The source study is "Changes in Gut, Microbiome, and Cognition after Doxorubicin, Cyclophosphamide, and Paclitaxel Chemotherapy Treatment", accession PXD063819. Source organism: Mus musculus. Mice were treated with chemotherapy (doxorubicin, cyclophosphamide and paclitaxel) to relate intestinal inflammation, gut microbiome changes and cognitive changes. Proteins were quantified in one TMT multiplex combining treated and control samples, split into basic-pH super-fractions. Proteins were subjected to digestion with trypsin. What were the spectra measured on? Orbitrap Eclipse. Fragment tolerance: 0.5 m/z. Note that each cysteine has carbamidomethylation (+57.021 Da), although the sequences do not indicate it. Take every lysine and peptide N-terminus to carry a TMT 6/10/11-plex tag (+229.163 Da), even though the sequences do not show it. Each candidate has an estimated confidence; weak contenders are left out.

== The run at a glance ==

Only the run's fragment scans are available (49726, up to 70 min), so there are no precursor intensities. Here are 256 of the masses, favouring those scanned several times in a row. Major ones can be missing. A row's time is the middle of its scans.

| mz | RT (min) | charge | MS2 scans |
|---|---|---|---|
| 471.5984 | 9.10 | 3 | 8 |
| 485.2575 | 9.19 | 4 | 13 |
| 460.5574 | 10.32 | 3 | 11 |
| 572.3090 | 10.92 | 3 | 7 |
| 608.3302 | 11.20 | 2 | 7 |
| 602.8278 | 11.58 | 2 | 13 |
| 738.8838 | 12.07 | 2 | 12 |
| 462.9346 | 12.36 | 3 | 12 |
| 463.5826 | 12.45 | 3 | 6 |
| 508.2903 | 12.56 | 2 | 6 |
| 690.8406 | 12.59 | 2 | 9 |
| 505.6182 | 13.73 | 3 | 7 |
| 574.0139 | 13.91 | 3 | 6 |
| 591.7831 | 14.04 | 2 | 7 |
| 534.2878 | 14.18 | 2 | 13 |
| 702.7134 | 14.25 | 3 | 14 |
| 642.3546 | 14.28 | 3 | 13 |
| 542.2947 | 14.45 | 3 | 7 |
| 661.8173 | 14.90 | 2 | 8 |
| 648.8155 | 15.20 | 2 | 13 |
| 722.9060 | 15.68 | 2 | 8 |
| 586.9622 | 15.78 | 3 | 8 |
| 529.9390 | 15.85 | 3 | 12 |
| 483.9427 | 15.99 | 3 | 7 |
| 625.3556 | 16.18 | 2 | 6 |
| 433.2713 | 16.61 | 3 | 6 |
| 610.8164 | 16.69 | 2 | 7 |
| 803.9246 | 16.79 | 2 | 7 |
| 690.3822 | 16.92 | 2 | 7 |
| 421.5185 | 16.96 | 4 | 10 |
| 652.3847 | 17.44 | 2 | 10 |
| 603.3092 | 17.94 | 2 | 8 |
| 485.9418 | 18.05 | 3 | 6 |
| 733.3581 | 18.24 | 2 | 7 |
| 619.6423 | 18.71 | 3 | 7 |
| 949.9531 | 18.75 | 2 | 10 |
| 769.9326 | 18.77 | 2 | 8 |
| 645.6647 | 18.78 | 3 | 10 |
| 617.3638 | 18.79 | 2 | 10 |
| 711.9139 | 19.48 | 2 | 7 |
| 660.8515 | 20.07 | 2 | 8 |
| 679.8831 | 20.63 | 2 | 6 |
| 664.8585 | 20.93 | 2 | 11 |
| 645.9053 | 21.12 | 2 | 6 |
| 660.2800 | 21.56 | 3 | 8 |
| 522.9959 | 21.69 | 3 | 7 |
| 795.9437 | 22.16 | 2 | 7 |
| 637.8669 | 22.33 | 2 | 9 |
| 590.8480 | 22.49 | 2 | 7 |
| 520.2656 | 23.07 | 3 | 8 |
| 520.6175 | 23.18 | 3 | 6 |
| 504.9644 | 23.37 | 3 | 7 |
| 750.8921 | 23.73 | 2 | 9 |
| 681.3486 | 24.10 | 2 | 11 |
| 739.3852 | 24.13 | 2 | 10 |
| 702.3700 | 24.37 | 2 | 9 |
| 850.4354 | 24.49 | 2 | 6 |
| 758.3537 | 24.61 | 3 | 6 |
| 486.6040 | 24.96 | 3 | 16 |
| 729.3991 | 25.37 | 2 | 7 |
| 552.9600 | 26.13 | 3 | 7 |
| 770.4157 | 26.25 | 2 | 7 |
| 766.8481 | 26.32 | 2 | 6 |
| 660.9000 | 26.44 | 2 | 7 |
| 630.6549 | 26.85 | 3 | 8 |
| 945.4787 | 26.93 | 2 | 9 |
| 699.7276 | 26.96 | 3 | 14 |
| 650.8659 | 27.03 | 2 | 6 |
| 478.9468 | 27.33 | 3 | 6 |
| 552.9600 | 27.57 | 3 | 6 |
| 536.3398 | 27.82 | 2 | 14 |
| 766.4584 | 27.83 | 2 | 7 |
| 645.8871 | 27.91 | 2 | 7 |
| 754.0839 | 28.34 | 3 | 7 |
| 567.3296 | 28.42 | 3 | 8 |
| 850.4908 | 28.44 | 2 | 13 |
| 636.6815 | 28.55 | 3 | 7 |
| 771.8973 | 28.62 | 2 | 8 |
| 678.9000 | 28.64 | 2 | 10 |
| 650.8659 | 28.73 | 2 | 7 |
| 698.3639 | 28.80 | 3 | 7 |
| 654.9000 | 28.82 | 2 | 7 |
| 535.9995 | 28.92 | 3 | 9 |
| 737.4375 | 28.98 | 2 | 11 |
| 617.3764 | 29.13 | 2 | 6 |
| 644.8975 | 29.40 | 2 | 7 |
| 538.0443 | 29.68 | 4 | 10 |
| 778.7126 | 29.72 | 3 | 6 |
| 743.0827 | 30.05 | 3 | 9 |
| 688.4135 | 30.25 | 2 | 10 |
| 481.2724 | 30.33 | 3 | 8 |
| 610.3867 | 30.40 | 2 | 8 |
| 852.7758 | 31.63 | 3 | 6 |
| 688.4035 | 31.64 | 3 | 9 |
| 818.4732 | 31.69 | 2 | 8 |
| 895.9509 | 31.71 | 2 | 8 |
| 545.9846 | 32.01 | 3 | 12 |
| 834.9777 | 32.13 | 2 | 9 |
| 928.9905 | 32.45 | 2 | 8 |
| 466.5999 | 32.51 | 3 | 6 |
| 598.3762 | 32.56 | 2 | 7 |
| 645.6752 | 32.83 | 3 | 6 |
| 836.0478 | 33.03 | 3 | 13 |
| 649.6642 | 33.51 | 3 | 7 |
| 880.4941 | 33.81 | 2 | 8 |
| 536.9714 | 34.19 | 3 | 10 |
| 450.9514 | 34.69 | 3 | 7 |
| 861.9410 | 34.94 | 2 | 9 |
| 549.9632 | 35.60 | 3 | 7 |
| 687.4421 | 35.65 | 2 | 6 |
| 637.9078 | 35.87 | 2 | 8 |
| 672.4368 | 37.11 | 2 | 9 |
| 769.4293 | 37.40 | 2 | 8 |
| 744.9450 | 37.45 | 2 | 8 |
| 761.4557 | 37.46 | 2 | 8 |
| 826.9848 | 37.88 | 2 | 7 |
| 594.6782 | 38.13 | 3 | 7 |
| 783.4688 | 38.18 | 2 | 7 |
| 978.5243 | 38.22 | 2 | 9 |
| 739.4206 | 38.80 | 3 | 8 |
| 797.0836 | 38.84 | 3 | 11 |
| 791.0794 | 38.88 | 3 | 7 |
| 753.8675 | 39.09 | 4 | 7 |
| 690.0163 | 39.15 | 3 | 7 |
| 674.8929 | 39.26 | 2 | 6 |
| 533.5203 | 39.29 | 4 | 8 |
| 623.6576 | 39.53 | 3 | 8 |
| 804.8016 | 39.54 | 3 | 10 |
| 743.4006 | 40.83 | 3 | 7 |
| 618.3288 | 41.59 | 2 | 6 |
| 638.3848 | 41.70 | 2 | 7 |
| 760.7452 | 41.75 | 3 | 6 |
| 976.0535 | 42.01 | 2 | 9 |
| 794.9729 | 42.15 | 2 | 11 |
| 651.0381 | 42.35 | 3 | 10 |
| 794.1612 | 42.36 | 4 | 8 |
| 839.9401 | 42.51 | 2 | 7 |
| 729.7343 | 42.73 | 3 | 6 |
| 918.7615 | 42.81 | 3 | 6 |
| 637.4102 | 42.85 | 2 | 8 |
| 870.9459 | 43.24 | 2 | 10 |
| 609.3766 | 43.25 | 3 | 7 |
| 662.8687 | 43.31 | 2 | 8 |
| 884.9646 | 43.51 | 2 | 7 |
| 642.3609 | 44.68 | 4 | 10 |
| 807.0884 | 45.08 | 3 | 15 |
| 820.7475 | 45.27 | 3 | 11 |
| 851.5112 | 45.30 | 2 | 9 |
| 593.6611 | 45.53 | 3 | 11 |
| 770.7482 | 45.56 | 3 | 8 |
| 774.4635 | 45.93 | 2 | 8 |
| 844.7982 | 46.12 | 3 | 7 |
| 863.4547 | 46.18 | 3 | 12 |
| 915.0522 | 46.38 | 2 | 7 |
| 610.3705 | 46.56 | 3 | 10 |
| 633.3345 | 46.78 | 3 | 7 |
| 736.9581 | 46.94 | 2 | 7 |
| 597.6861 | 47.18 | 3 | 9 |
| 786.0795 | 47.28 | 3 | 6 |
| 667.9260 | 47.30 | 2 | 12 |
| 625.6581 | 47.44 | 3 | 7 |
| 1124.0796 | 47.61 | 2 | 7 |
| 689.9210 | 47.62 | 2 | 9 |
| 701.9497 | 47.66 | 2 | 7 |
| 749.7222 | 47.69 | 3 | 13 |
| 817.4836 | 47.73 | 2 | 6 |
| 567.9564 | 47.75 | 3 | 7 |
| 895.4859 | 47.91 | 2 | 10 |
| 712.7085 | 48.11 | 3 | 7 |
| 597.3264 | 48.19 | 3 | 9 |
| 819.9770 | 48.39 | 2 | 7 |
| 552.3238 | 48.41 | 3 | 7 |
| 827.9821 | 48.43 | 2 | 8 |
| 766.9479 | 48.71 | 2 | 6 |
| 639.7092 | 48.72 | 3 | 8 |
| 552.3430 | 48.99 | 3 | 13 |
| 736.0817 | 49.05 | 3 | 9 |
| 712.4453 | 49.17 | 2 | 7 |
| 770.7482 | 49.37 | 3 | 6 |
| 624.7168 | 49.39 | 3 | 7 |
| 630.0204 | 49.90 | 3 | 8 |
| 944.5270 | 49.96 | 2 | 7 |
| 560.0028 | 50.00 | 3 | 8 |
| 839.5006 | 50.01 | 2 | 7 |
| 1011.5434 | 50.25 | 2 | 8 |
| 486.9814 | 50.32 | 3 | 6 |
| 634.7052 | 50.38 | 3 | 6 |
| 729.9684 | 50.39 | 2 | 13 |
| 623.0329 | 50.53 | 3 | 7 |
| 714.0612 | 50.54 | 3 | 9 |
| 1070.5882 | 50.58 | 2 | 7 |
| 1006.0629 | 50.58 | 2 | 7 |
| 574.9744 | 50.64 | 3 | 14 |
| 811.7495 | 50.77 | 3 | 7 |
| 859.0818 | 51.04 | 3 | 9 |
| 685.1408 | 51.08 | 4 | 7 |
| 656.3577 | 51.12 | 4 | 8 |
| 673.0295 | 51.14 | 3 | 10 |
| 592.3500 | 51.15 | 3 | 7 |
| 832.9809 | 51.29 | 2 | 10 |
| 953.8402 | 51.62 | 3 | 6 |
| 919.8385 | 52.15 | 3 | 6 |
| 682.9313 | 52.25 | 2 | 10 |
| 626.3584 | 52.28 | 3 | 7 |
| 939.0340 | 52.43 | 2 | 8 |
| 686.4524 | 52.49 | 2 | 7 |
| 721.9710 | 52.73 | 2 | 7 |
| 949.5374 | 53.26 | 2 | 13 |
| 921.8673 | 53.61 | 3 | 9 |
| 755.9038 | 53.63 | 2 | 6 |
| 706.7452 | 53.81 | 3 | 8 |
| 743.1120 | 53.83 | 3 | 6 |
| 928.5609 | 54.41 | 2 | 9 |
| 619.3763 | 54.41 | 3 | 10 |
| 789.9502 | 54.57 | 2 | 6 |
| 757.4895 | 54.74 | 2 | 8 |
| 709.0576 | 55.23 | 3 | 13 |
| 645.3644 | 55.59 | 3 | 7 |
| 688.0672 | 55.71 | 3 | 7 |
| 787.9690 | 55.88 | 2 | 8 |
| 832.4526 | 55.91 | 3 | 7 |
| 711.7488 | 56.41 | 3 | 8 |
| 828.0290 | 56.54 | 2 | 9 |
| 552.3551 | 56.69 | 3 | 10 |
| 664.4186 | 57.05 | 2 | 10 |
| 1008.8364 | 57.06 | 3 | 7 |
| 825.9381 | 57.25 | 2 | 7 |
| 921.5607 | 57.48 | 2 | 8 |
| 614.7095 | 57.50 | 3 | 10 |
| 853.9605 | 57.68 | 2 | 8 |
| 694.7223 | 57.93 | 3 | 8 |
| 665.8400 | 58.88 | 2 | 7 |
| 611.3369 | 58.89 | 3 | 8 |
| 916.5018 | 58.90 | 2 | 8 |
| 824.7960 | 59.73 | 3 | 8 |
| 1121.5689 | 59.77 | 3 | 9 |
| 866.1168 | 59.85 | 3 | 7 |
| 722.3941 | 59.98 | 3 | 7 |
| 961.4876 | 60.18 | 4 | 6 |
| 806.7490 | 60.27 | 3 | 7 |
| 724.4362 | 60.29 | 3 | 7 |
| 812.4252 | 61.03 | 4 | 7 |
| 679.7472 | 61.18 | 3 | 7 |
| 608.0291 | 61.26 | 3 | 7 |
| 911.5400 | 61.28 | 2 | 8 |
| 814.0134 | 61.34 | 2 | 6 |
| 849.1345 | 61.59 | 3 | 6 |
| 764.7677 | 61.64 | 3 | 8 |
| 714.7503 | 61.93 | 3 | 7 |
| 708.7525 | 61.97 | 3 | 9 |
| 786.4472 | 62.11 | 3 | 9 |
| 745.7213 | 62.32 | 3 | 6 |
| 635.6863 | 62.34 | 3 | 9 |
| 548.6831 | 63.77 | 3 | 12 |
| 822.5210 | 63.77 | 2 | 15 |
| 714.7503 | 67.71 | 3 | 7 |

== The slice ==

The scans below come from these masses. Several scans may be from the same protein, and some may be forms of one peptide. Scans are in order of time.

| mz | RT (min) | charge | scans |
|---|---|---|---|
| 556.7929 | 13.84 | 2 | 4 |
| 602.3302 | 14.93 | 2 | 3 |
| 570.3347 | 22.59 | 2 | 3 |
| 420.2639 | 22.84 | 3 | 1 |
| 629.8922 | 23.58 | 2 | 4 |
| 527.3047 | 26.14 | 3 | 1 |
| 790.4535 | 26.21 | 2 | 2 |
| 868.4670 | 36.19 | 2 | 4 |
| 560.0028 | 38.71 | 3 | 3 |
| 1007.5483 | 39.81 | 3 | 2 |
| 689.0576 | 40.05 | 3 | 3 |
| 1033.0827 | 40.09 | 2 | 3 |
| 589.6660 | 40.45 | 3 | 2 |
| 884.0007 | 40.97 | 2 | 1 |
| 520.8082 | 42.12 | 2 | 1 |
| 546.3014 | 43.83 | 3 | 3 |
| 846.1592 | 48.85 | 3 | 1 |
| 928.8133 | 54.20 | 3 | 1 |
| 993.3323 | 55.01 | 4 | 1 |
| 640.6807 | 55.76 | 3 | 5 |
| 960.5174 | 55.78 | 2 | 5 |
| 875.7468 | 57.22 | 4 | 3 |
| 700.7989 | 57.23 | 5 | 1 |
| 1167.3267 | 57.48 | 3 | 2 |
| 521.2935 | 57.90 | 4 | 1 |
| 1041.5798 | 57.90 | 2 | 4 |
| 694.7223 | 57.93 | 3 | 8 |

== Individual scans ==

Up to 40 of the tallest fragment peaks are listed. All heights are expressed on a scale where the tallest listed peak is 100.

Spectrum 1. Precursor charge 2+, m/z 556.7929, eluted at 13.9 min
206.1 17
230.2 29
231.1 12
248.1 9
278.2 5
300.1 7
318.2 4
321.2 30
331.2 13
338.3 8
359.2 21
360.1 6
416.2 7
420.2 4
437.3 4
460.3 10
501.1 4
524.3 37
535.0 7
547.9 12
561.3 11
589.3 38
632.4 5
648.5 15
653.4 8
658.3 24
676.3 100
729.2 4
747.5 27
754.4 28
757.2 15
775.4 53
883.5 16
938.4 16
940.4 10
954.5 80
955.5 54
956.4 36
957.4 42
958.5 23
Candidates: {"ETESVYR": "99%"}
From: Cadherin-17 (Cdh17, Q9R100)
Interpreted peaks: 318.2 = y5-H2O 2+, 321.2 = y2-NH3, 331.2 = a1, 338.3 = y2, 359.2 = b1, 360.1 = b1 13C, 420.2 = y3-NH3, 437.3 = y3, 460.3 = b2, 524.3 = y4, 547.9 = parent-H2O 2+, 561.3 = a3, 589.3 = b3, 653.4 = y5, 658.3 = b4-H2O, 676.3 = b4, 754.4 = y6, 775.4 = b5, 938.4 = b6

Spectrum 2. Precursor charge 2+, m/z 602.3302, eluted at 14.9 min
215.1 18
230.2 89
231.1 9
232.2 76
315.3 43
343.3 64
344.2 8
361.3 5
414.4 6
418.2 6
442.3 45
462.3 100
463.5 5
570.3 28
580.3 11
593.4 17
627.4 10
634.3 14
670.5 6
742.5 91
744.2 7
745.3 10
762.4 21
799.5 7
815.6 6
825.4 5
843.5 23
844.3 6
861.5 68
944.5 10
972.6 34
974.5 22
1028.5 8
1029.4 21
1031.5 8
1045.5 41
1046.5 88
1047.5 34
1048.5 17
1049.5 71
Candidates: {"IVQGDTEGR": "99%"}
From: Cadherin-17 (Cdh17, Q9R100)
Interpreted peaks: 215.1 = y2-NH3, 232.2 = y2, 315.3 = a1, 343.3 = b1, 361.3 = y3, 414.4 = a2, 442.3 = b2, 462.3 = y4, 570.3 = b3, 593.4 = parent-H2O 2+, 627.4 = b4, 634.3 = y6, 742.5 = b5, 745.3 = y7-NH3, 762.4 = y7, 815.6 = a6, 825.4 = b6-H2O, 843.5 = b6, 861.5 = y8, 972.6 = b7, 1029.4 = b8

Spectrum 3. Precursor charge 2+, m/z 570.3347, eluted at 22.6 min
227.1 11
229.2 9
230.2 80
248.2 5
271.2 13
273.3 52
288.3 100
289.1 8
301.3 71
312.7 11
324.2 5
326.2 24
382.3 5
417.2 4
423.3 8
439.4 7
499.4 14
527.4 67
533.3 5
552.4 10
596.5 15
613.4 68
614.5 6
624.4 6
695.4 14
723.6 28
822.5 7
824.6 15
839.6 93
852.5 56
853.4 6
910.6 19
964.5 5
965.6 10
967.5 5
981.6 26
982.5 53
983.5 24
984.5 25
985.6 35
Candidates: {"APEPVEIR": "99%"}
From: Cadherin-17 (Cdh17, Q9R100)
Interpreted peaks: 271.2 = y2-NH3, 273.3 = a1, 288.3 = y2, 301.3 = b1, 417.2 = y3, 499.4 = a3, 527.4 = b3, 596.5 = a4 or y5-NH3, 613.4 = y5, 614.5 = y5 13C, 624.4 = b4, 723.6 = b5, 822.5 = y7-NH3, 839.6 = y7, 852.5 = b6, 853.4 = b6 13C, 965.6 = b7

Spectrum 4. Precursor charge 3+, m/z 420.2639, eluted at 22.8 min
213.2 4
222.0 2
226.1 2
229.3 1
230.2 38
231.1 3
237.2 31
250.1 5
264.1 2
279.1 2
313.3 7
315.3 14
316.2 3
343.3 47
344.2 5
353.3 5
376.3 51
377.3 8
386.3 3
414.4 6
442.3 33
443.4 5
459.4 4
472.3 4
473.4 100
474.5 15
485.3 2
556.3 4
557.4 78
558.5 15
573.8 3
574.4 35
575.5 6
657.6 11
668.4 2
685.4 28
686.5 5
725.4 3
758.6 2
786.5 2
Candidates: {"LVDQTPK": "99%"}
From: Cadherin-17 (Cdh17, Q9R100)
Interpreted peaks: 237.2 = y2 2+, 315.3 = a1, 343.3 = b1 or b4 2+, 376.3 = y1, 377.3 = y1 13C, 442.3 = b2 or b6 2+, 473.4 = y2, 474.5 = y2 13C, 556.3 = y3-H2O, 557.4 = b3, 558.5 = b3 13C, 574.4 = y3, 575.5 = y3 13C, 685.4 = b4, 686.5 = b4 13C, 786.5 = b5

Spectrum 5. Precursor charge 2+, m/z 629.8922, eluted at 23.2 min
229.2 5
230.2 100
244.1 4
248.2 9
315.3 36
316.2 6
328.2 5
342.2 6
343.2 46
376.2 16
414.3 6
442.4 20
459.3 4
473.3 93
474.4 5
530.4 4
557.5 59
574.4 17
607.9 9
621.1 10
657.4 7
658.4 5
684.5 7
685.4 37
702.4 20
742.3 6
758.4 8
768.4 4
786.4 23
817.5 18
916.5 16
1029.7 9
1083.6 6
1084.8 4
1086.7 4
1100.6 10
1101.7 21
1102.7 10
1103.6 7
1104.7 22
Same neutral mass as scan 4, in a different charge state and at about the same time. Recurring here: scan 4's b3, b4, b5, y1, y2 and y3.
Candidates: {"LVDQTPK": "99%"}
From: Cadherin-17 (Cdh17, Q9R100)
Interpreted peaks: 315.3 = a1, 343.2 = b1, 376.2 = y1, 414.3 = a2, 442.4 = b2, 473.3 = y2, 474.4 = y2 13C, 557.5 = b3, 574.4 = y3, 621.1 = parent-H2O 2+, 657.4 = a4, 684.5 = y4-H2O, 685.4 = b4, 702.4 = y4, 758.4 = a5, 768.4 = b5-H2O, 786.4 = b5, 817.5 = y5, 916.5 = y6

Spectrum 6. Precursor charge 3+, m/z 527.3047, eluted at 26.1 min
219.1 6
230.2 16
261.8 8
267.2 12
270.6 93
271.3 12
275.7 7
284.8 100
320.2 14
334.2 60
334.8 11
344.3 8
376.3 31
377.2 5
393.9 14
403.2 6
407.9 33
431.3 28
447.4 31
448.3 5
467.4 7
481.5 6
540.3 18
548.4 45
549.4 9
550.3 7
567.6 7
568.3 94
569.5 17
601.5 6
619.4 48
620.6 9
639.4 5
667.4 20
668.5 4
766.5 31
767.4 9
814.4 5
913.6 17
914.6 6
Candidates: {"NSHVFFATAK": "99%"}
From: Cadherin-17 (Cdh17, Q9R100)
Interpreted peaks: 284.8 = b3 2+, 334.2 = b4 2+, 344.3 = b1, 376.3 = y1, 377.2 = y1 13C, 403.2 = a2, 407.9 = b5 2+, 431.3 = b2, 447.4 = y2, 481.5 = b6 2+, 540.3 = a3, 548.4 = y3, 549.4 = y3 13C, 567.6 = b8 2+, 568.3 = b3, 569.5 = b3 13C, 601.5 = y4-H2O, 619.4 = y4, 620.6 = y4 13C, 639.4 = a4, 667.4 = b4, 668.5 = b4 13C, 766.5 = y5, 767.4 = y5 13C, 814.4 = b5, 913.6 = y6, 914.6 = y6 13C

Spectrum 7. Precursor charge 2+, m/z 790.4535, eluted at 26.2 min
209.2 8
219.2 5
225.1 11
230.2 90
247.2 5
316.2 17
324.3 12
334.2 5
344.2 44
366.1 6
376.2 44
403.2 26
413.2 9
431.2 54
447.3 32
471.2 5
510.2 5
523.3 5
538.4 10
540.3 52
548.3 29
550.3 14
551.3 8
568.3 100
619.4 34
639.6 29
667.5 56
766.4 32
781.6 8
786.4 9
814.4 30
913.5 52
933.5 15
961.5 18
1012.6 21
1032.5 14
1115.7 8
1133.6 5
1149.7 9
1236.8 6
Same neutral mass as scan 6, at another charge and at about the same time. Recurring here: that scan's b4, b5, y1, y2, y3, y4, y5 and y6.
Candidates: {"NSHVFFATAK": "99%"}
From: Cadherin-17 (Cdh17, Q9R100)
Interpreted peaks: 316.2 = a1, 344.2 = b1, 376.2 = y1, 403.2 = a2, 413.2 = b2-H2O, 431.2 = b2, 447.3 = y2, 540.3 = a3, 548.3 = y3, 550.3 = b3-H2O, 568.3 = b3, 619.4 = y4, 667.5 = b4, 766.4 = y5, 781.6 = parent-H2O 2+, 786.4 = a5, 814.4 = b5, 913.5 = y6, 933.5 = a6, 961.5 = b6, 1012.6 = y7, 1032.5 = b7, 1115.7 = b8-H2O, 1133.6 = b8, 1149.7 = y8, 1236.8 = y9

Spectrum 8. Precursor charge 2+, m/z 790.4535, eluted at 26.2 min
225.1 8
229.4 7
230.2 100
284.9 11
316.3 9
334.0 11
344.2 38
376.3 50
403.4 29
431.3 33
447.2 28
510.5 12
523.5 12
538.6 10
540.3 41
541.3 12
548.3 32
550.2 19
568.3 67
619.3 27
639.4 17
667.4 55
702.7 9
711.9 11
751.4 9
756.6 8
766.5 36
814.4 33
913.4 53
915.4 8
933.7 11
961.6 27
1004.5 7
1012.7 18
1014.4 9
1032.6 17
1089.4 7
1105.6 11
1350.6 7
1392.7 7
The same precursor as scan 7 and at about the same time. Recurring here: scan 7's b7, y1, y2, y3, y4, y5, y6 and y7.
Candidates: {"NSHVFFATAK": "99%"}
From: Cadherin-17 (Cdh17, Q9R100)
Interpreted peaks: 316.3 = a1, 344.2 = b1, 376.3 = y1, 403.4 = a2, 431.3 = b2, 447.2 = y2, 540.3 = a3, 548.3 = y3, 550.2 = b3-H2O, 568.3 = b3, 619.3 = y4, 639.4 = a4, 667.4 = b4, 766.5 = y5, 814.4 = b5, 913.4 = y6, 961.6 = b6, 1004.5 = a7, 1012.7 = y7, 1014.4 = b7-H2O, 1032.6 = b7, 1105.6 = a8

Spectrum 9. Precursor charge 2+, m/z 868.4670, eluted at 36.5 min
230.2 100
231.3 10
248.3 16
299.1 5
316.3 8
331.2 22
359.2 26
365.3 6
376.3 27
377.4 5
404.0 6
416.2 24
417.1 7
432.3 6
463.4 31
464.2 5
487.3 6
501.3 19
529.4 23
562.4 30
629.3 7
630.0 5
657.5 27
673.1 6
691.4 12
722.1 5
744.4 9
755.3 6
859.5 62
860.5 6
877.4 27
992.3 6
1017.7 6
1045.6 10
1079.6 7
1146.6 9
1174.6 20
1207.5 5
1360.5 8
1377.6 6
Candidates: {"EGLQSDWEVSK": "99%"}
From: Cadherin-17 (Cdh17, Q9R100)
Interpreted peaks: 331.2 = a1, 359.2 = b1, 376.3 = y1, 377.4 = y1 13C, 416.2 = b2, 417.1 = b2 13C, 463.4 = y2, 464.2 = y2 13C, 501.3 = a3, 529.4 = b3, 562.4 = y3, 629.3 = a4, 657.5 = b4, 691.4 = y4, 744.4 = b5, 859.5 = parent-H2O 2+, 877.4 = y5, 1045.6 = b7, 1079.6 = y7, 1146.6 = a8, 1174.6 = b8, 1207.5 = y8

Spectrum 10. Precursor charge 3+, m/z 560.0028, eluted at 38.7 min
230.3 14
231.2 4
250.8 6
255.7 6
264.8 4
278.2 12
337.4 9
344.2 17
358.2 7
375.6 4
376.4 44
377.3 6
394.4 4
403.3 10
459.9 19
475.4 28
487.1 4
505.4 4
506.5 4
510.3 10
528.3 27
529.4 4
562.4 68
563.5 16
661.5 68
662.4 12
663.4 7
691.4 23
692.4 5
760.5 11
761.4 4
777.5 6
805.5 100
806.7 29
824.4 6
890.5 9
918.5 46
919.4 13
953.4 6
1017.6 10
Candidates: {"NPSYNLVVSVK": "99%"}
From: Cadherin-17 (Cdh17, Q9R100)
Interpreted peaks: 344.2 = b1, 376.4 = y1, 377.3 = y1 13C, 394.4 = b5-H2O 2+, 403.3 = b5 2+, 459.9 = b6 2+, 475.4 = y2, 510.3 = b3-H2O, 528.3 = b3, 529.4 = b3 13C, 562.4 = y3, 563.5 = y3 13C, 661.5 = y4, 662.4 = y4 13C, 691.4 = b4, 692.4 = b4 13C, 760.5 = y5, 761.4 = y5 13C, 805.5 = b5, 918.5 = b6, 919.4 = b6 13C, 1017.6 = b7

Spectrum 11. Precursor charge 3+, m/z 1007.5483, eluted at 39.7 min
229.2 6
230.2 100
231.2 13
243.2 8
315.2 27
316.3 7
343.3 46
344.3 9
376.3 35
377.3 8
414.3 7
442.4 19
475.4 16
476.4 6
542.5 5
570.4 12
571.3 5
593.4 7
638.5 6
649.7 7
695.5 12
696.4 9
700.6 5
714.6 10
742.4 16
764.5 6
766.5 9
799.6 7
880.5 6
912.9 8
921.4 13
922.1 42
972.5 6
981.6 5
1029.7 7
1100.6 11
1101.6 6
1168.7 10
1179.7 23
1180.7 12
Relative to scan 2, this peptide measures about 1816.98 Da heavier. Shared peaks include scan 2's b1, b2, b3, b5, b7 and b8.
Candidates: {"IVQGDTEGRLEVVTDPTTNAGYVK": "99%"}
From: Cadherin-17 (Cdh17, Q9R100)
Interpreted peaks: 315.2 = a1, 343.3 = b1, 376.3 = y1, 377.3 = y1 13C, 414.3 = a2, 442.4 = b2, 475.4 = y2, 476.4 = y2 13C, 542.5 = a3, 570.4 = b3, 571.3 = b3 13C, 593.4 = b9 2+, 638.5 = y3, 695.5 = y4, 714.6 = b11 2+ or a5, 742.4 = b5, 766.5 = y5, 880.5 = y6, 921.4 = b15 2+, 972.5 = b7, 981.6 = y7, 1029.7 = b8, 1168.7 = b9-NH3, 1179.7 = y9, 1180.7 = y9 13C

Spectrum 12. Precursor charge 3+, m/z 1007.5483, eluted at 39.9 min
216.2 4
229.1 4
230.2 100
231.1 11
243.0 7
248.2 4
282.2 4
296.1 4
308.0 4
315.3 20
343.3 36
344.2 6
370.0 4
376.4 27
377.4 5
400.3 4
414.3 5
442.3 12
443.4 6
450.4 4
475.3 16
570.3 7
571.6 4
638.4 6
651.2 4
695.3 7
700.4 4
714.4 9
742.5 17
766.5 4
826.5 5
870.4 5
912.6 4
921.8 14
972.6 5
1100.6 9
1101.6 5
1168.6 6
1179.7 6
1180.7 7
Same precursor as scan 11 and at about the same time. The peaks in common include scan 11's b7, b15 2+, y1, y2, y3, y4, y5 and y9.
Candidates: {"IVQGDTEGRLEVVTDPTTNAGYVK": "99%"}
From: Cadherin-17 (Cdh17, Q9R100)
Interpreted peaks: 315.3 = a1, 343.3 = b1, 376.4 = y1, 377.4 = y1 13C, 414.3 = a2, 442.3 = b2, 475.3 = y2, 570.3 = b3, 638.4 = y3, 695.3 = y4, 714.4 = b11 2+ or a5, 742.5 = b5, 766.5 = y5, 826.5 = b6-NH3, 912.6 = b15-H2O 2+, 921.8 = b15 2+, 972.6 = b7, 1168.6 = b9-NH3, 1179.7 = y9

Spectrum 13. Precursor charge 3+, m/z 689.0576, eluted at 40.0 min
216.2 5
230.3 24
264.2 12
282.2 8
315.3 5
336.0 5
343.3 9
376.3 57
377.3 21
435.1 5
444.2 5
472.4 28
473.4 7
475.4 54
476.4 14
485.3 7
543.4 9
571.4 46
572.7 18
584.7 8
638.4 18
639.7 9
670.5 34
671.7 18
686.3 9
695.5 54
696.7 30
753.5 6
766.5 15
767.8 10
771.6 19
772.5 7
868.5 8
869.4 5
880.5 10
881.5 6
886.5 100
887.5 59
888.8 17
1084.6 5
Compared with scan 11, this peptide measures about 955.47 Da lighter. Shared peaks include that scan's b1, y1, y2, y3, y4, y5 and y6.
Candidates: {"LEVVTDPTTNAGYVK": "99%"}
From: Cadherin-17 (Cdh17, Q9R100)
Interpreted peaks: 315.3 = a1, 343.3 = b1, 376.3 = y1, 472.4 = b2, 473.4 = b2 13C, 475.4 = y2, 476.4 = y2 13C, 571.4 = b3, 584.7 = b9-H2O 2+, 638.4 = y3, 670.5 = b4, 671.7 = b4 13C, 686.3 = b11 2+, 695.5 = y4, 753.5 = b5-H2O, 766.5 = y5, 771.6 = b5, 772.5 = b5 13C, 868.5 = b6-H2O, 869.4 = b6-H2O 13C, 880.5 = y6, 881.5 = y6 13C, 886.5 = b6, 887.5 = b6 13C, 1084.6 = b8

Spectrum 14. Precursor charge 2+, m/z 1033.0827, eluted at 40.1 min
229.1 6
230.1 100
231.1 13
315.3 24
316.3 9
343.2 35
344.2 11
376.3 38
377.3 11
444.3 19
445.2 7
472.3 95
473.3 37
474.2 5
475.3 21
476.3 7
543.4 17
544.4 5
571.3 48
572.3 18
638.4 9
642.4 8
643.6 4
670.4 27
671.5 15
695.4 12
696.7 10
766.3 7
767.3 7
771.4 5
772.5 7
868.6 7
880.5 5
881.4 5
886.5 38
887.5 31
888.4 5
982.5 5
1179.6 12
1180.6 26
The same neutral mass as scan 13, in a different charge state and at about the same time. Shared peaks include scan 13's b5, b6, y1, y2, y3, y4, y5 and y6.
Candidates: {"LEVVTDPTTNAGYVK": "99%"}
From: Cadherin-17 (Cdh17, Q9R100)
Interpreted peaks: 315.3 = a1, 343.2 = b1, 376.3 = y1, 377.3 = y1 13C, 444.3 = a2, 472.3 = b2, 473.3 = b2 13C, 475.3 = y2, 476.3 = y2 13C, 543.4 = a3, 571.3 = b3, 572.3 = b3 13C, 638.4 = y3, 642.4 = a4, 670.4 = b4, 671.5 = b4 13C, 695.4 = y4, 766.3 = y5, 771.4 = b5, 868.6 = b6-H2O, 880.5 = y6, 886.5 = b6, 1179.6 = y9

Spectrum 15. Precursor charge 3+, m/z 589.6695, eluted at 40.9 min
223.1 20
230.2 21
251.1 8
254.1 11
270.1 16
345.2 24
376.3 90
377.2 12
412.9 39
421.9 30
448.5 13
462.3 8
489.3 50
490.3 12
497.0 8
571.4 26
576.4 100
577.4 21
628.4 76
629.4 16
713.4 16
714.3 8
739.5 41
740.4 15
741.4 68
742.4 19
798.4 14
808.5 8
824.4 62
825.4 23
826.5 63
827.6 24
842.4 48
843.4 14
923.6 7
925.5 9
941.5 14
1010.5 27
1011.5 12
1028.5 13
Candidates: {"DPEGLTVSYSLK": "99%"}
From: Cadherin-17 (Cdh17, Q9R100)
Interpreted peaks: 345.2 = b1, 376.3 = y1, 377.2 = y1 13C, 412.9 = b6-H2O 2+, 421.9 = b6 2+, 462.3 = b7-H2O 2+, 489.3 = y2, 490.3 = y2 13C, 571.4 = b3, 576.4 = y3, 577.4 = y3 13C, 628.4 = b4, 629.4 = b4 13C, 713.4 = a5, 739.5 = y4, 740.4 = y4 13C, 741.4 = b5, 742.4 = b5 13C, 808.5 = y5-H2O, 824.4 = b6-H2O, 825.4 = b6-H2O 13C, 826.5 = y5, 827.6 = y5 13C, 842.4 = b6, 843.4 = b6 13C, 923.6 = b7-H2O, 925.5 = y6, 941.5 = b7, 1010.5 = b8-H2O, 1011.5 = b8-H2O 13C, 1028.5 = b8

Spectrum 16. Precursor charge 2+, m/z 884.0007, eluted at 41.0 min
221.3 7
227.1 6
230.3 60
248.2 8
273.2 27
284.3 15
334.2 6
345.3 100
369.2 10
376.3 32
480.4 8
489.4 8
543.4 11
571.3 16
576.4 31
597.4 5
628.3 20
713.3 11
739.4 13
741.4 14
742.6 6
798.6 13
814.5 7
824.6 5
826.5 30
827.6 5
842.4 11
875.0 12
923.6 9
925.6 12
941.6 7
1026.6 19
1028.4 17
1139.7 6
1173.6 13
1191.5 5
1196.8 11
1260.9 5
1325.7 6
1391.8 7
The same neutral mass as scan 15, in a different charge state and at about the same time. Shared peaks include that scan's b7, b8, y1, y2, y3, y4, y5 and y6.
Candidates: {"DPEGLTVSYSLK": "99%"}
From: Cadherin-17 (Cdh17, Q9R100)
Interpreted peaks: 345.3 = b1, 376.3 = y1, 489.4 = y2, 543.4 = a3, 571.3 = b3, 576.4 = y3, 628.3 = b4, 713.3 = a5, 739.4 = y4, 741.4 = b5, 814.5 = a6, 824.6 = b6-H2O, 826.5 = y5, 827.6 = y5 13C, 842.4 = b6, 875.0 = parent-H2O 2+, 923.6 = b7-H2O, 925.6 = y6, 941.6 = b7, 1026.6 = y7, 1028.4 = b8, 1139.7 = y8, 1173.6 = b9-H2O, 1191.5 = b9, 1196.8 = y9, 1325.7 = y10, 1391.8 = b11

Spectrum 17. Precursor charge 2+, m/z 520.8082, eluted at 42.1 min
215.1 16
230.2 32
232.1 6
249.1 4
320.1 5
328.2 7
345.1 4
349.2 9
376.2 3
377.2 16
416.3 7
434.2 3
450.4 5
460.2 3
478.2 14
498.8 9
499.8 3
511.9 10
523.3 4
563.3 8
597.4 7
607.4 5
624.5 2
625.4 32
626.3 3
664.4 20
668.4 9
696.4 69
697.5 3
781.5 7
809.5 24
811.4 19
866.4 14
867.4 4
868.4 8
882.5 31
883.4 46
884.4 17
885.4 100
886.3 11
Candidates: {"FTFALGR": "99%"}
From: Cadherin-17 (Cdh17, Q9R100)
Interpreted peaks: 215.1 = y2-NH3, 232.1 = y2, 328.2 = y3-NH3, 345.1 = y3, 349.2 = a1, 377.2 = b1, 416.3 = y4, 450.4 = a2, 460.2 = b2-H2O, 478.2 = b2, 511.9 = parent-H2O 2+, 563.3 = y5, 597.4 = a3, 607.4 = b3-H2O, 625.4 = b3, 626.3 = b3 13C, 664.4 = y6, 668.4 = a4, 696.4 = b4, 697.5 = b4 13C, 781.5 = a5, 809.5 = b5, 866.4 = b6, 867.4 = b6 13C

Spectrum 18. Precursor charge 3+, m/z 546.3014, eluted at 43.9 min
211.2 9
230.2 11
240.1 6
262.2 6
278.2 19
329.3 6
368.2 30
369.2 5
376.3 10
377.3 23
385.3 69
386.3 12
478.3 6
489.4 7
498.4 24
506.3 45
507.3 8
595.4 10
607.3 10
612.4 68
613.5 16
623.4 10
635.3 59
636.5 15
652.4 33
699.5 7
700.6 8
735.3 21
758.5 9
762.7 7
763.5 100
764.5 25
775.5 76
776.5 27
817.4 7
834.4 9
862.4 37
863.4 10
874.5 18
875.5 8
Candidates: {"FEEQVYNIPIR": "99%"}
From: Cadherin-17 (Cdh17, Q9R100)
Interpreted peaks: 377.3 = b1, 385.3 = y3, 386.3 = y3 13C, 478.3 = a2, 498.4 = y4, 506.3 = b2, 507.3 = b2 13C, 607.3 = a3, 612.4 = y5, 613.5 = y5 13C, 635.3 = b3, 636.5 = b3 13C, 758.5 = y6-NH3, 763.5 = b4, 764.5 = b4 13C, 775.5 = y6, 776.5 = y6 13C, 862.4 = b5, 863.4 = b5 13C, 874.5 = y7, 875.5 = y7 13C

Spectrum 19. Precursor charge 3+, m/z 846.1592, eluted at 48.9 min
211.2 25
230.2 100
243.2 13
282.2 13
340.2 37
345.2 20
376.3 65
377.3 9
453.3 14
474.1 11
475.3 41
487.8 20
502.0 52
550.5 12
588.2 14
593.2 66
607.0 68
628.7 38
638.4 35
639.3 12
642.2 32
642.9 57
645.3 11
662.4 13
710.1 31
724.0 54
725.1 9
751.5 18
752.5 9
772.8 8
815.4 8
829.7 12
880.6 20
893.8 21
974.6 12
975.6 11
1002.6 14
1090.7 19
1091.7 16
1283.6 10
Candidates: {"DENGKPLAYPLEIYVK": "99%"}
From: Cadherin-17 (Cdh17, Q9R100)
Interpreted peaks: 345.2 = b1, 376.3 = y1, 377.3 = y1 13C, 474.1 = b2, 475.3 = y2, 502.0 = b5 2+, 550.5 = b6 2+, 588.2 = b3, 607.0 = b7 2+, 638.4 = y3, 639.3 = y3 13C, 642.9 = b8 2+, 645.3 = b4, 724.0 = b9 2+, 751.5 = y4, 752.5 = y4 13C, 772.8 = b10 2+, 880.6 = y5, 893.8 = b12 2+, 974.6 = a5, 1002.6 = b5, 1090.7 = y7, 1091.7 = y7 13C

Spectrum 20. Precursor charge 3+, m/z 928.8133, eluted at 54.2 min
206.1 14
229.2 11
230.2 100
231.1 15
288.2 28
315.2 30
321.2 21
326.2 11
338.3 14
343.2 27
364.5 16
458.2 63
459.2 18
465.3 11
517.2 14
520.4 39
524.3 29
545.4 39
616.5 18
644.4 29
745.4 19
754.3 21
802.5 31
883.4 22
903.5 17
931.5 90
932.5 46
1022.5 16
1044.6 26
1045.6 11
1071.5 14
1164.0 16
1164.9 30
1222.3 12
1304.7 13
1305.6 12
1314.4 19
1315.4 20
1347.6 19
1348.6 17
Compared with scan 1, this peptide measures about 1671.85 Da heavier. The peaks in common include scan 1's y2, y4 and y6.
Candidates: {"IDSVTGEIFSAAPLDRETESVYR": "99%"}
From: Cadherin-17 (Cdh17, Q9R100)
Interpreted peaks: 315.2 = a1, 321.2 = y2-NH3, 338.3 = y2, 343.2 = b1, 458.2 = b2, 459.2 = b2 13C, 520.4 = y8 2+, 524.3 = y4, 545.4 = b3, 644.4 = b4, 745.4 = b5, 754.3 = y6, 802.5 = b6, 883.4 = y7, 903.5 = a7, 931.5 = b7, 932.5 = b7 13C, 1022.5 = y8-NH3, 1044.6 = b8, 1045.6 = b8 13C, 1164.0 = y21 2+, 1347.6 = y11-NH3, 1348.6 = y11-NH3 13C

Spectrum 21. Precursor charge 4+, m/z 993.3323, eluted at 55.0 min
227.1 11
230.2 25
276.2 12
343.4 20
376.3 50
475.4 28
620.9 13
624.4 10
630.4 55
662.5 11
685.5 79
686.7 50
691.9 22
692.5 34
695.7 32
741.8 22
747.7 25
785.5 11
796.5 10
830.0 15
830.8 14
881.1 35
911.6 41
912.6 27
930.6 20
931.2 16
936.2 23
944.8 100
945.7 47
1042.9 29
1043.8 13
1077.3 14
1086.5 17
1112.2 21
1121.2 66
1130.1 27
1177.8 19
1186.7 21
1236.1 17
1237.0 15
Candidates: {"IKKPLDFETQPVSSIVFQAENPEPLVK": "99%"}
From: Cadherin-17 (Cdh17, Q9R100)
Interpreted peaks: 343.4 = b1 or y4 2+, 376.3 = y1, 475.4 = y2, 685.5 = y4, 691.9 = b6 2+, 796.5 = y5-H2O, 830.0 = b8 2+, 911.6 = y6, 912.6 = y6 13C, 944.8 = b10 2+, 1042.9 = b12 2+, 1077.3 = b13-H2O 2+, 1086.5 = b13 2+, 1130.1 = b14 2+, 1186.7 = b15 2+, 1236.1 = b16 2+

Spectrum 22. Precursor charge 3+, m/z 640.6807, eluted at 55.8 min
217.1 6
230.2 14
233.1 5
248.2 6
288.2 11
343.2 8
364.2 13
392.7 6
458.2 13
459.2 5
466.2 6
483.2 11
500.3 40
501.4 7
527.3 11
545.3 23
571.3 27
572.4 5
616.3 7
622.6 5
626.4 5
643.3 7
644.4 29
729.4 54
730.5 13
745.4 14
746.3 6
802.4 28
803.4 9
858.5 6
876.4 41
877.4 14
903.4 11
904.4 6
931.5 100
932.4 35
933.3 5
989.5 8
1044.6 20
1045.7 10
Against scan 20, this peptide measures about 864.40 Da lighter. Recurring here: scan 20's b1, b2, b3, b4, b5, b6, b7 and b8.
Candidates: {"IDSVTGEIFSAAPLDR": "99%"}
From: Cadherin-17 (Cdh17, Q9R100)
Interpreted peaks: 343.2 = b1, 458.2 = b2, 459.2 = b2 13C, 466.2 = b7 2+, 483.2 = y4-NH3, 500.3 = y4, 501.4 = y4 13C, 527.3 = b3-H2O, 545.3 = b3, 571.3 = y5, 572.4 = y5 13C, 616.3 = a4, 626.4 = b4-H2O, 644.4 = b4, 729.4 = y7, 730.5 = y7 13C, 745.4 = b5, 746.3 = b5 13C, 802.4 = b6, 803.4 = b6 13C, 858.5 = y8-H2O, 876.4 = y8, 877.4 = y8 13C, 903.4 = a7, 931.5 = b7, 932.4 = b7 13C, 989.5 = y9, 1044.6 = b8, 1045.7 = b8 13C

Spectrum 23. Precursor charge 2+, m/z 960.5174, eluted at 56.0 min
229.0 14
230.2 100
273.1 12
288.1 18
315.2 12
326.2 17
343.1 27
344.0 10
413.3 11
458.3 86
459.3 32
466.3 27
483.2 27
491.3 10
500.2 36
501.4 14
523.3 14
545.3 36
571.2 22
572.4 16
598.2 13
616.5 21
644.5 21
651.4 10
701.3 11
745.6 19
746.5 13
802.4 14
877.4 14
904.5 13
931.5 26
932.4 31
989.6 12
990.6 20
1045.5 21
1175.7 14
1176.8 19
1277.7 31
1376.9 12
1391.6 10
The same neutral mass as scan 22, in a different charge state and at about the same time. Recurring here: that scan's b3, b4, b5, b6, b7, y4, y5 and y9.
Candidates: {"IDSVTGEIFSAAPLDR": "99%"}
From: Cadherin-17 (Cdh17, Q9R100)
Interpreted peaks: 273.1 = y2-NH3, 315.2 = a1, 343.1 = b1, 458.3 = b2, 459.3 = b2 13C, 483.2 = y4-NH3, 500.2 = y4, 501.4 = y4 13C, 545.3 = b3, 571.2 = y5, 616.5 = a4, 644.5 = b4, 745.6 = b5, 802.4 = b6, 931.5 = b7, 989.6 = y9, 1175.7 = y11

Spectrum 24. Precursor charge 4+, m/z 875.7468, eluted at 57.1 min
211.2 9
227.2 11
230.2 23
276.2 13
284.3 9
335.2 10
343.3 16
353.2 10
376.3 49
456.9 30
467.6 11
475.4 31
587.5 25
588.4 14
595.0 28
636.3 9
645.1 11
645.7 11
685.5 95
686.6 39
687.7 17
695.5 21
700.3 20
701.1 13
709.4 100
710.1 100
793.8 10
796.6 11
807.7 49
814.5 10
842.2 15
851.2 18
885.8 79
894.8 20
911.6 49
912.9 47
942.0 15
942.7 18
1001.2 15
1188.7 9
Compared with scan 21, this peptide measures about 470.34 Da lighter. Recurring here: scan 21's y1, y2, y4 and y6. Moved by the same mass, divided by the ion's charge: scan 21's b6 2+ to 456.9 (b4 2+ here), b8 2+ to 595.0 (b6 2+ here), b10 2+ to 709.4 (b8 2+ here), b12 2+ to 807.7 (b10 2+ here), b13 2+ to 851.2 (b11 2+ here).
Candidates: {"KPLDFETQPVSSIVFQAENPEPLVK": "99%"}
From: Cadherin-17 (Cdh17, Q9R100)
Interpreted peaks: 376.3 = y1, 456.9 = b4 2+, 475.4 = y2, 587.5 = b1, 588.4 = y3, 595.0 = b6 2+, 645.7 = b7 2+, 685.5 = y4, 686.6 = y4 13C, 709.4 = b8 2+, 796.6 = y5-H2O, 807.7 = b10 2+, 814.5 = y5, 851.2 = b11 2+, 894.8 = b12 2+, 911.6 = y6, 942.0 = b13-H2O 2+, 1188.7 = b6

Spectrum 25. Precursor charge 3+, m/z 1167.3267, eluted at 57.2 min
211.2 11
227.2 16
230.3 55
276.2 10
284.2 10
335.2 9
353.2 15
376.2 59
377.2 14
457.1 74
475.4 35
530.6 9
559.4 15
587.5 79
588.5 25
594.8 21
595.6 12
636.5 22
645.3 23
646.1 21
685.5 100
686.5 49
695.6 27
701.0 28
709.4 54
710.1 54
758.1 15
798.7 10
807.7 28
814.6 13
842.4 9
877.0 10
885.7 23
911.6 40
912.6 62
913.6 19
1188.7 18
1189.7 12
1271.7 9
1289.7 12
The same neutral mass as scan 24, in a different charge state and at about the same time. Shared peaks include scan 24's b7 2+, b8 2+, b10 2+, y1, y2, y4, y5 and y6.
Candidates: {"KPLDFETQPVSSIVFQAENPEPLVK": "99%"}
From: Cadherin-17 (Cdh17, Q9R100)
Interpreted peaks: 376.2 = y1, 377.2 = y1 13C, 457.1 = b4 2+, 475.4 = y2, 530.6 = b5 2+, 559.4 = a1, 587.5 = b1, 594.8 = b6 2+, 645.3 = b7 2+, 685.5 = y4, 686.5 = y4 13C, 709.4 = b8 2+, 758.1 = b9 2+, 807.7 = b10 2+, 814.6 = y5, 885.7 = b12-H2O 2+, 911.6 = y6, 912.6 = b4, 913.6 = b4 13C, 1188.7 = b6, 1189.7 = b6 13C, 1271.7 = b7-H2O, 1289.7 = b7

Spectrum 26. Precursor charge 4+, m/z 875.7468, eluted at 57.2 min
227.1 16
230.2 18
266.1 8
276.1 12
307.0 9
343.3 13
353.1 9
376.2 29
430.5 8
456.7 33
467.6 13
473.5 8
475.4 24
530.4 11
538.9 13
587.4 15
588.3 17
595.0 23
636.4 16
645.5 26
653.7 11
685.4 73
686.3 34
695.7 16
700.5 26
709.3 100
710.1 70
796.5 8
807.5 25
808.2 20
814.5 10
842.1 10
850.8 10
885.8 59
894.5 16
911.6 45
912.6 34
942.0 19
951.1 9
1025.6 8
Same precursor as scan 24 and at about the same time. Recurring here: that scan's b8 2+, b10 2+, y1, y2, y3, y4, y5 and y6.
Candidates: {"KPLDFETQPVSSIVFQAENPEPLVK": "99%"}
From: Cadherin-17 (Cdh17, Q9R100)
Interpreted peaks: 376.2 = y1, 456.7 = b4 2+ or y6 2+, 475.4 = y2, 530.4 = b5 2+, 587.4 = b1, 588.3 = y3, 595.0 = b6 2+, 645.5 = b7 2+, 685.4 = y4, 686.3 = y4 13C, 709.3 = b8 2+, 796.5 = y5-H2O, 807.5 = b10 2+, 814.5 = y5, 911.6 = y6, 942.0 = b13-H2O 2+, 951.1 = b13 2+, 1025.6 = y7

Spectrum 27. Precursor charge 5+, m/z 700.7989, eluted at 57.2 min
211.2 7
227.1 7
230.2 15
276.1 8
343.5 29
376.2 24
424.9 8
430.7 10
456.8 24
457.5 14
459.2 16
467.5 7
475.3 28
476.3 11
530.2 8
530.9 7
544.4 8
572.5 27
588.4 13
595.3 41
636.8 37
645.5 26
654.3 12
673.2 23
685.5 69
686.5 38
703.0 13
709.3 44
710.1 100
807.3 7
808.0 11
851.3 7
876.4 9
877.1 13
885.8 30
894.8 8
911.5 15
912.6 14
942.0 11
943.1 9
Same neutral mass as scan 24, in a different charge state and at about the same time. Recurring here: scan 24's b10 2+, b11 2+, b12 2+, y1, y2, y3, y4 and y6.
Candidates: {"KPLDFETQPVSSIVFQAENPEPLVK": "99%"}
From: Cadherin-17 (Cdh17, Q9R100)
Interpreted peaks: 343.5 = y4 2+, 376.2 = y1, 475.3 = y2, 476.3 = y2 13C, 530.2 = b5 2+, 588.4 = y3, 595.3 = b6 2+, 645.5 = b7 2+, 685.5 = y4, 686.5 = y4 13C, 709.3 = b8 2+, 807.3 = b10 2+, 851.3 = b11 2+, 894.8 = b12 2+, 911.5 = y6

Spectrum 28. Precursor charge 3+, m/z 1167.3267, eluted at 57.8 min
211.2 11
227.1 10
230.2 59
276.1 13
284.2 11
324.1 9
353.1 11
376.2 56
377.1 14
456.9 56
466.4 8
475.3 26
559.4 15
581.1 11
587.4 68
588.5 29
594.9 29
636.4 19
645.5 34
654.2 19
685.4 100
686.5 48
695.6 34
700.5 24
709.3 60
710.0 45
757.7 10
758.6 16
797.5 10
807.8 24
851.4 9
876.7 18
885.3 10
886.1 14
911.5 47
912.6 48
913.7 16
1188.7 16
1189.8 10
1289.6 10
Same precursor as scan 25. Recurring here: scan 25's b6 2+, b7, b7 2+, b8 2+, y1, y2, y4 and y6.
Candidates: {"KPLDFETQPVSSIVFQAENPEPLVK": "99%"}
From: Cadherin-17 (Cdh17, Q9R100)
Interpreted peaks: 376.2 = y1, 377.1 = y1 13C, 456.9 = b4 2+, 475.3 = y2, 559.4 = a1, 587.4 = b1, 594.9 = b6 2+, 645.5 = b7 2+, 685.4 = y4, 686.5 = y4 13C, 709.3 = b8 2+, 797.5 = b3, 851.4 = b11 2+, 911.5 = y6, 912.6 = b4, 913.7 = b4 13C, 1188.7 = b6, 1189.8 = b6 13C, 1289.6 = b7

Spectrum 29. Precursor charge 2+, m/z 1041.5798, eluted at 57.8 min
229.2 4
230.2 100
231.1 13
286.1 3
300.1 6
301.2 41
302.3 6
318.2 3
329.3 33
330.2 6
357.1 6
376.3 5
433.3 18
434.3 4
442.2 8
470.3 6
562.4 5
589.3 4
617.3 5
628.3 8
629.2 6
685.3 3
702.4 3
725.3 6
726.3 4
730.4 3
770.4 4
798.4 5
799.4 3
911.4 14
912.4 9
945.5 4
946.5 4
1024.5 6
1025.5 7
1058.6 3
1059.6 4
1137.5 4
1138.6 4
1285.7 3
Candidates: {"VPSDGLFLIGEYEGK": "99%"}
From: Cadherin-17 (Cdh17, Q9R100)
Interpreted peaks: 301.2 = a1, 329.3 = b1, 376.3 = y1, 433.3 = y2, 434.3 = y2 13C, 562.4 = y3, 628.3 = b4, 685.3 = b5, 725.3 = y4, 726.3 = y4 13C, 770.4 = a6, 798.4 = b6, 911.4 = y6, 912.4 = y6 13C, 945.5 = b7, 1024.5 = y7, 1058.6 = b8, 1137.5 = y8

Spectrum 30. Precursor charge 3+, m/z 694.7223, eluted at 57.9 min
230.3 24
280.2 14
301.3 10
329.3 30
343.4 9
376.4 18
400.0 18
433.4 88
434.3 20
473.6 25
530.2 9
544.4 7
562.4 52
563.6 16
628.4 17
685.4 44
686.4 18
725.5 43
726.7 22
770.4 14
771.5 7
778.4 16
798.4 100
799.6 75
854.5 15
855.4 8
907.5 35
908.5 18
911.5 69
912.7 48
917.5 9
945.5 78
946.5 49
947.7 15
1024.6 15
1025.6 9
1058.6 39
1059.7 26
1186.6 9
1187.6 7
Same neutral mass as scan 29, in a different charge state and at about the same time. Shared peaks include that scan's b7, b8, y1, y2, y3, y4, y6 and y7.
Candidates: {"VPSDGLFLIGEYEGK": "99%"}
From: Cadherin-17 (Cdh17, Q9R100)
Interpreted peaks: 301.3 = a1, 329.3 = b1, 343.4 = b5 2+, 376.4 = y1, 400.0 = b6 2+, 433.4 = y2, 434.3 = y2 13C, 473.6 = b7 2+, 530.2 = b8 2+, 544.4 = y3-H2O, 562.4 = y3, 628.4 = b4, 685.4 = b5, 686.4 = b5 13C, 725.5 = y4, 726.7 = y4 13C, 798.4 = b6, 854.5 = y5, 855.4 = y5 13C, 911.5 = y6, 945.5 = b7, 946.5 = b7 13C, 1024.6 = y7, 1025.6 = y7 13C, 1058.6 = b8, 1059.7 = b8 13C

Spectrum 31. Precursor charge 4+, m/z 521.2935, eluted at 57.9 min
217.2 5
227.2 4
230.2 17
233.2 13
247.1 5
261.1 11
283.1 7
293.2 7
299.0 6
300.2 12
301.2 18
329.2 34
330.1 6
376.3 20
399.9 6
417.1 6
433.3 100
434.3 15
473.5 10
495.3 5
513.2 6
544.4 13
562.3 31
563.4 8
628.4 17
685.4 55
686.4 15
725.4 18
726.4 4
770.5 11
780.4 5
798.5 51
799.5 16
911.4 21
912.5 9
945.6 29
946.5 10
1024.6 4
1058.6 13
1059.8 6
The same neutral mass as scan 29, at another charge and at about the same time. Shared peaks include that scan's b7, b8, y1, y2, y3, y4, y6 and y7.
Candidates: {"VPSDGLFLIGEYEGK": "99%"}
From: Cadherin-17 (Cdh17, Q9R100)
Interpreted peaks: 217.2 = y2 2+, 301.2 = a1, 329.2 = b1, 376.3 = y1, 399.9 = b6 2+, 433.3 = y2, 434.3 = y2 13C, 473.5 = b7 2+, 495.3 = b3-H2O, 513.2 = b3, 544.4 = y3-H2O, 562.3 = y3, 563.4 = y3 13C, 628.4 = b4, 685.4 = b5, 686.4 = b5 13C, 725.4 = y4, 726.4 = y4 13C, 770.5 = a6, 780.4 = b6-H2O, 798.5 = b6, 799.5 = b6 13C, 911.4 = y6, 912.5 = y6 13C, 945.6 = b7, 946.5 = b7 13C, 1024.6 = y7, 1058.6 = b8, 1059.8 = b8 13C

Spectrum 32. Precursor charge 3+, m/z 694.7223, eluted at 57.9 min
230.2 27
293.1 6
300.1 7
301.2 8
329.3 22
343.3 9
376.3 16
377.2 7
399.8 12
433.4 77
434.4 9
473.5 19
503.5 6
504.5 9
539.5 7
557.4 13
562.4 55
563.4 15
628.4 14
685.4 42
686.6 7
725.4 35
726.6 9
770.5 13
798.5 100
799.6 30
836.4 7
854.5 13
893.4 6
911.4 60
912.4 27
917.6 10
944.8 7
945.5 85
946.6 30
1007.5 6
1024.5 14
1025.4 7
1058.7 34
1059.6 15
Same precursor as scan 30 and at about the same time. Shared peaks include that scan's b8, y1, y2, y3, y4, y5, y6 and y7.
Candidates: {"VPSDGLFLIGEYEGK": "99%"}
From: Cadherin-17 (Cdh17, Q9R100)
Interpreted peaks: 301.2 = a1, 329.3 = b1, 343.3 = b5 2+, 376.3 = y1, 399.8 = b6 2+, 433.4 = y2, 434.4 = y2 13C, 473.5 = b7 2+, 562.4 = y3, 563.4 = y3 13C, 628.4 = b4, 685.4 = b5, 725.4 = y4, 726.6 = y4 13C, 770.5 = a6, 798.5 = b6, 799.6 = b6 13C, 836.4 = y5-H2O, 854.5 = y5, 893.4 = y6-H2O, 911.4 = y6, 912.4 = y6 13C, 945.5 = b7, 946.6 = b7 13C, 1007.5 = y7-NH3, 1024.5 = y7, 1025.4 = y7 13C, 1058.7 = b8, 1059.6 = b8 13C

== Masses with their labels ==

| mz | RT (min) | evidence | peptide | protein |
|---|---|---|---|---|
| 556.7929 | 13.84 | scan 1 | ETESVYR | Cdh17 |
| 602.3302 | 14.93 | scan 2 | IVQGDTEGR | Cdh17 |
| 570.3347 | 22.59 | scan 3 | APEPVEIR | Cdh17 |
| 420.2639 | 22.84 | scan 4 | LVDQTPK | Cdh17 |
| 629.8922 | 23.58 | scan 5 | LVDQTPK | Cdh17 |
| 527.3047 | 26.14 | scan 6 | NSHVFFATAK | Cdh17 |
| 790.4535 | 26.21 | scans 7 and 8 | NSHVFFATAK | Cdh17 |
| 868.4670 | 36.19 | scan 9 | EGLQSDWEVSK | Cdh17 |
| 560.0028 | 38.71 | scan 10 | NPSYNLVVSVK | Cdh17 |
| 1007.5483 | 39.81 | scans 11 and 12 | IVQGDTEGRLEVVTDPTTNAGYVK | Cdh17 |
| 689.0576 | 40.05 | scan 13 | LEVVTDPTTNAGYVK | Cdh17 |
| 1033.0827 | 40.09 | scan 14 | LEVVTDPTTNAGYVK | Cdh17 |
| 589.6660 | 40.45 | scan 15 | DPEGLTVSYSLK | Cdh17 |
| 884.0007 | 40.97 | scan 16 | DPEGLTVSYSLK | Cdh17 |
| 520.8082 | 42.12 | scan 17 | FTFALGR | Cdh17 |
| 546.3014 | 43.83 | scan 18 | FEEQVYNIPIR | Cdh17 |
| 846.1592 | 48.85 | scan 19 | DENGKPLAYPLEIYVK | Cdh17 |
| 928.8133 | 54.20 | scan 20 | IDSVTGEIFSAAPLDRETESVYR | Cdh17 |
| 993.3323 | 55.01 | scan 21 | IKKPLDFETQPVSSIVFQAENPEPLVK | Cdh17 |
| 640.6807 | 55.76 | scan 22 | IDSVTGEIFSAAPLDR | Cdh17 |
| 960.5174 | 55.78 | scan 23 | IDSVTGEIFSAAPLDR | Cdh17 |
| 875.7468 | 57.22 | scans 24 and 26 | KPLDFETQPVSSIVFQAENPEPLVK | Cdh17 |
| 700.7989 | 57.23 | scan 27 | KPLDFETQPVSSIVFQAENPEPLVK | Cdh17 |
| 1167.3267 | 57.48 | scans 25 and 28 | KPLDFETQPVSSIVFQAENPEPLVK | Cdh17 |
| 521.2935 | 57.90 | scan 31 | VPSDGLFLIGEYEGK | Cdh17 |
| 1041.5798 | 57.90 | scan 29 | VPSDGLFLIGEYEGK | Cdh17 |
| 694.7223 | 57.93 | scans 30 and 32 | VPSDGLFLIGEYEGK | Cdh17 |

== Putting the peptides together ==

- Scans 1, 2, 3, 4, 5, 6, 7, 8, 9, 10, 11, 12, 13, 14, 15, 16, 17, 18, 19, 20, 21, 22, 23, 24, 25, 26, 27, 28, 29, 30, 31 and 32: 18 peptides of Cadherin-17 (Cdh17, Q9R100). These scans cover residues 203-213, 240-247, 303-328, 380-401, 490-540, 591-602, 611-633, 702-719 and 734-744 of its 827 residues.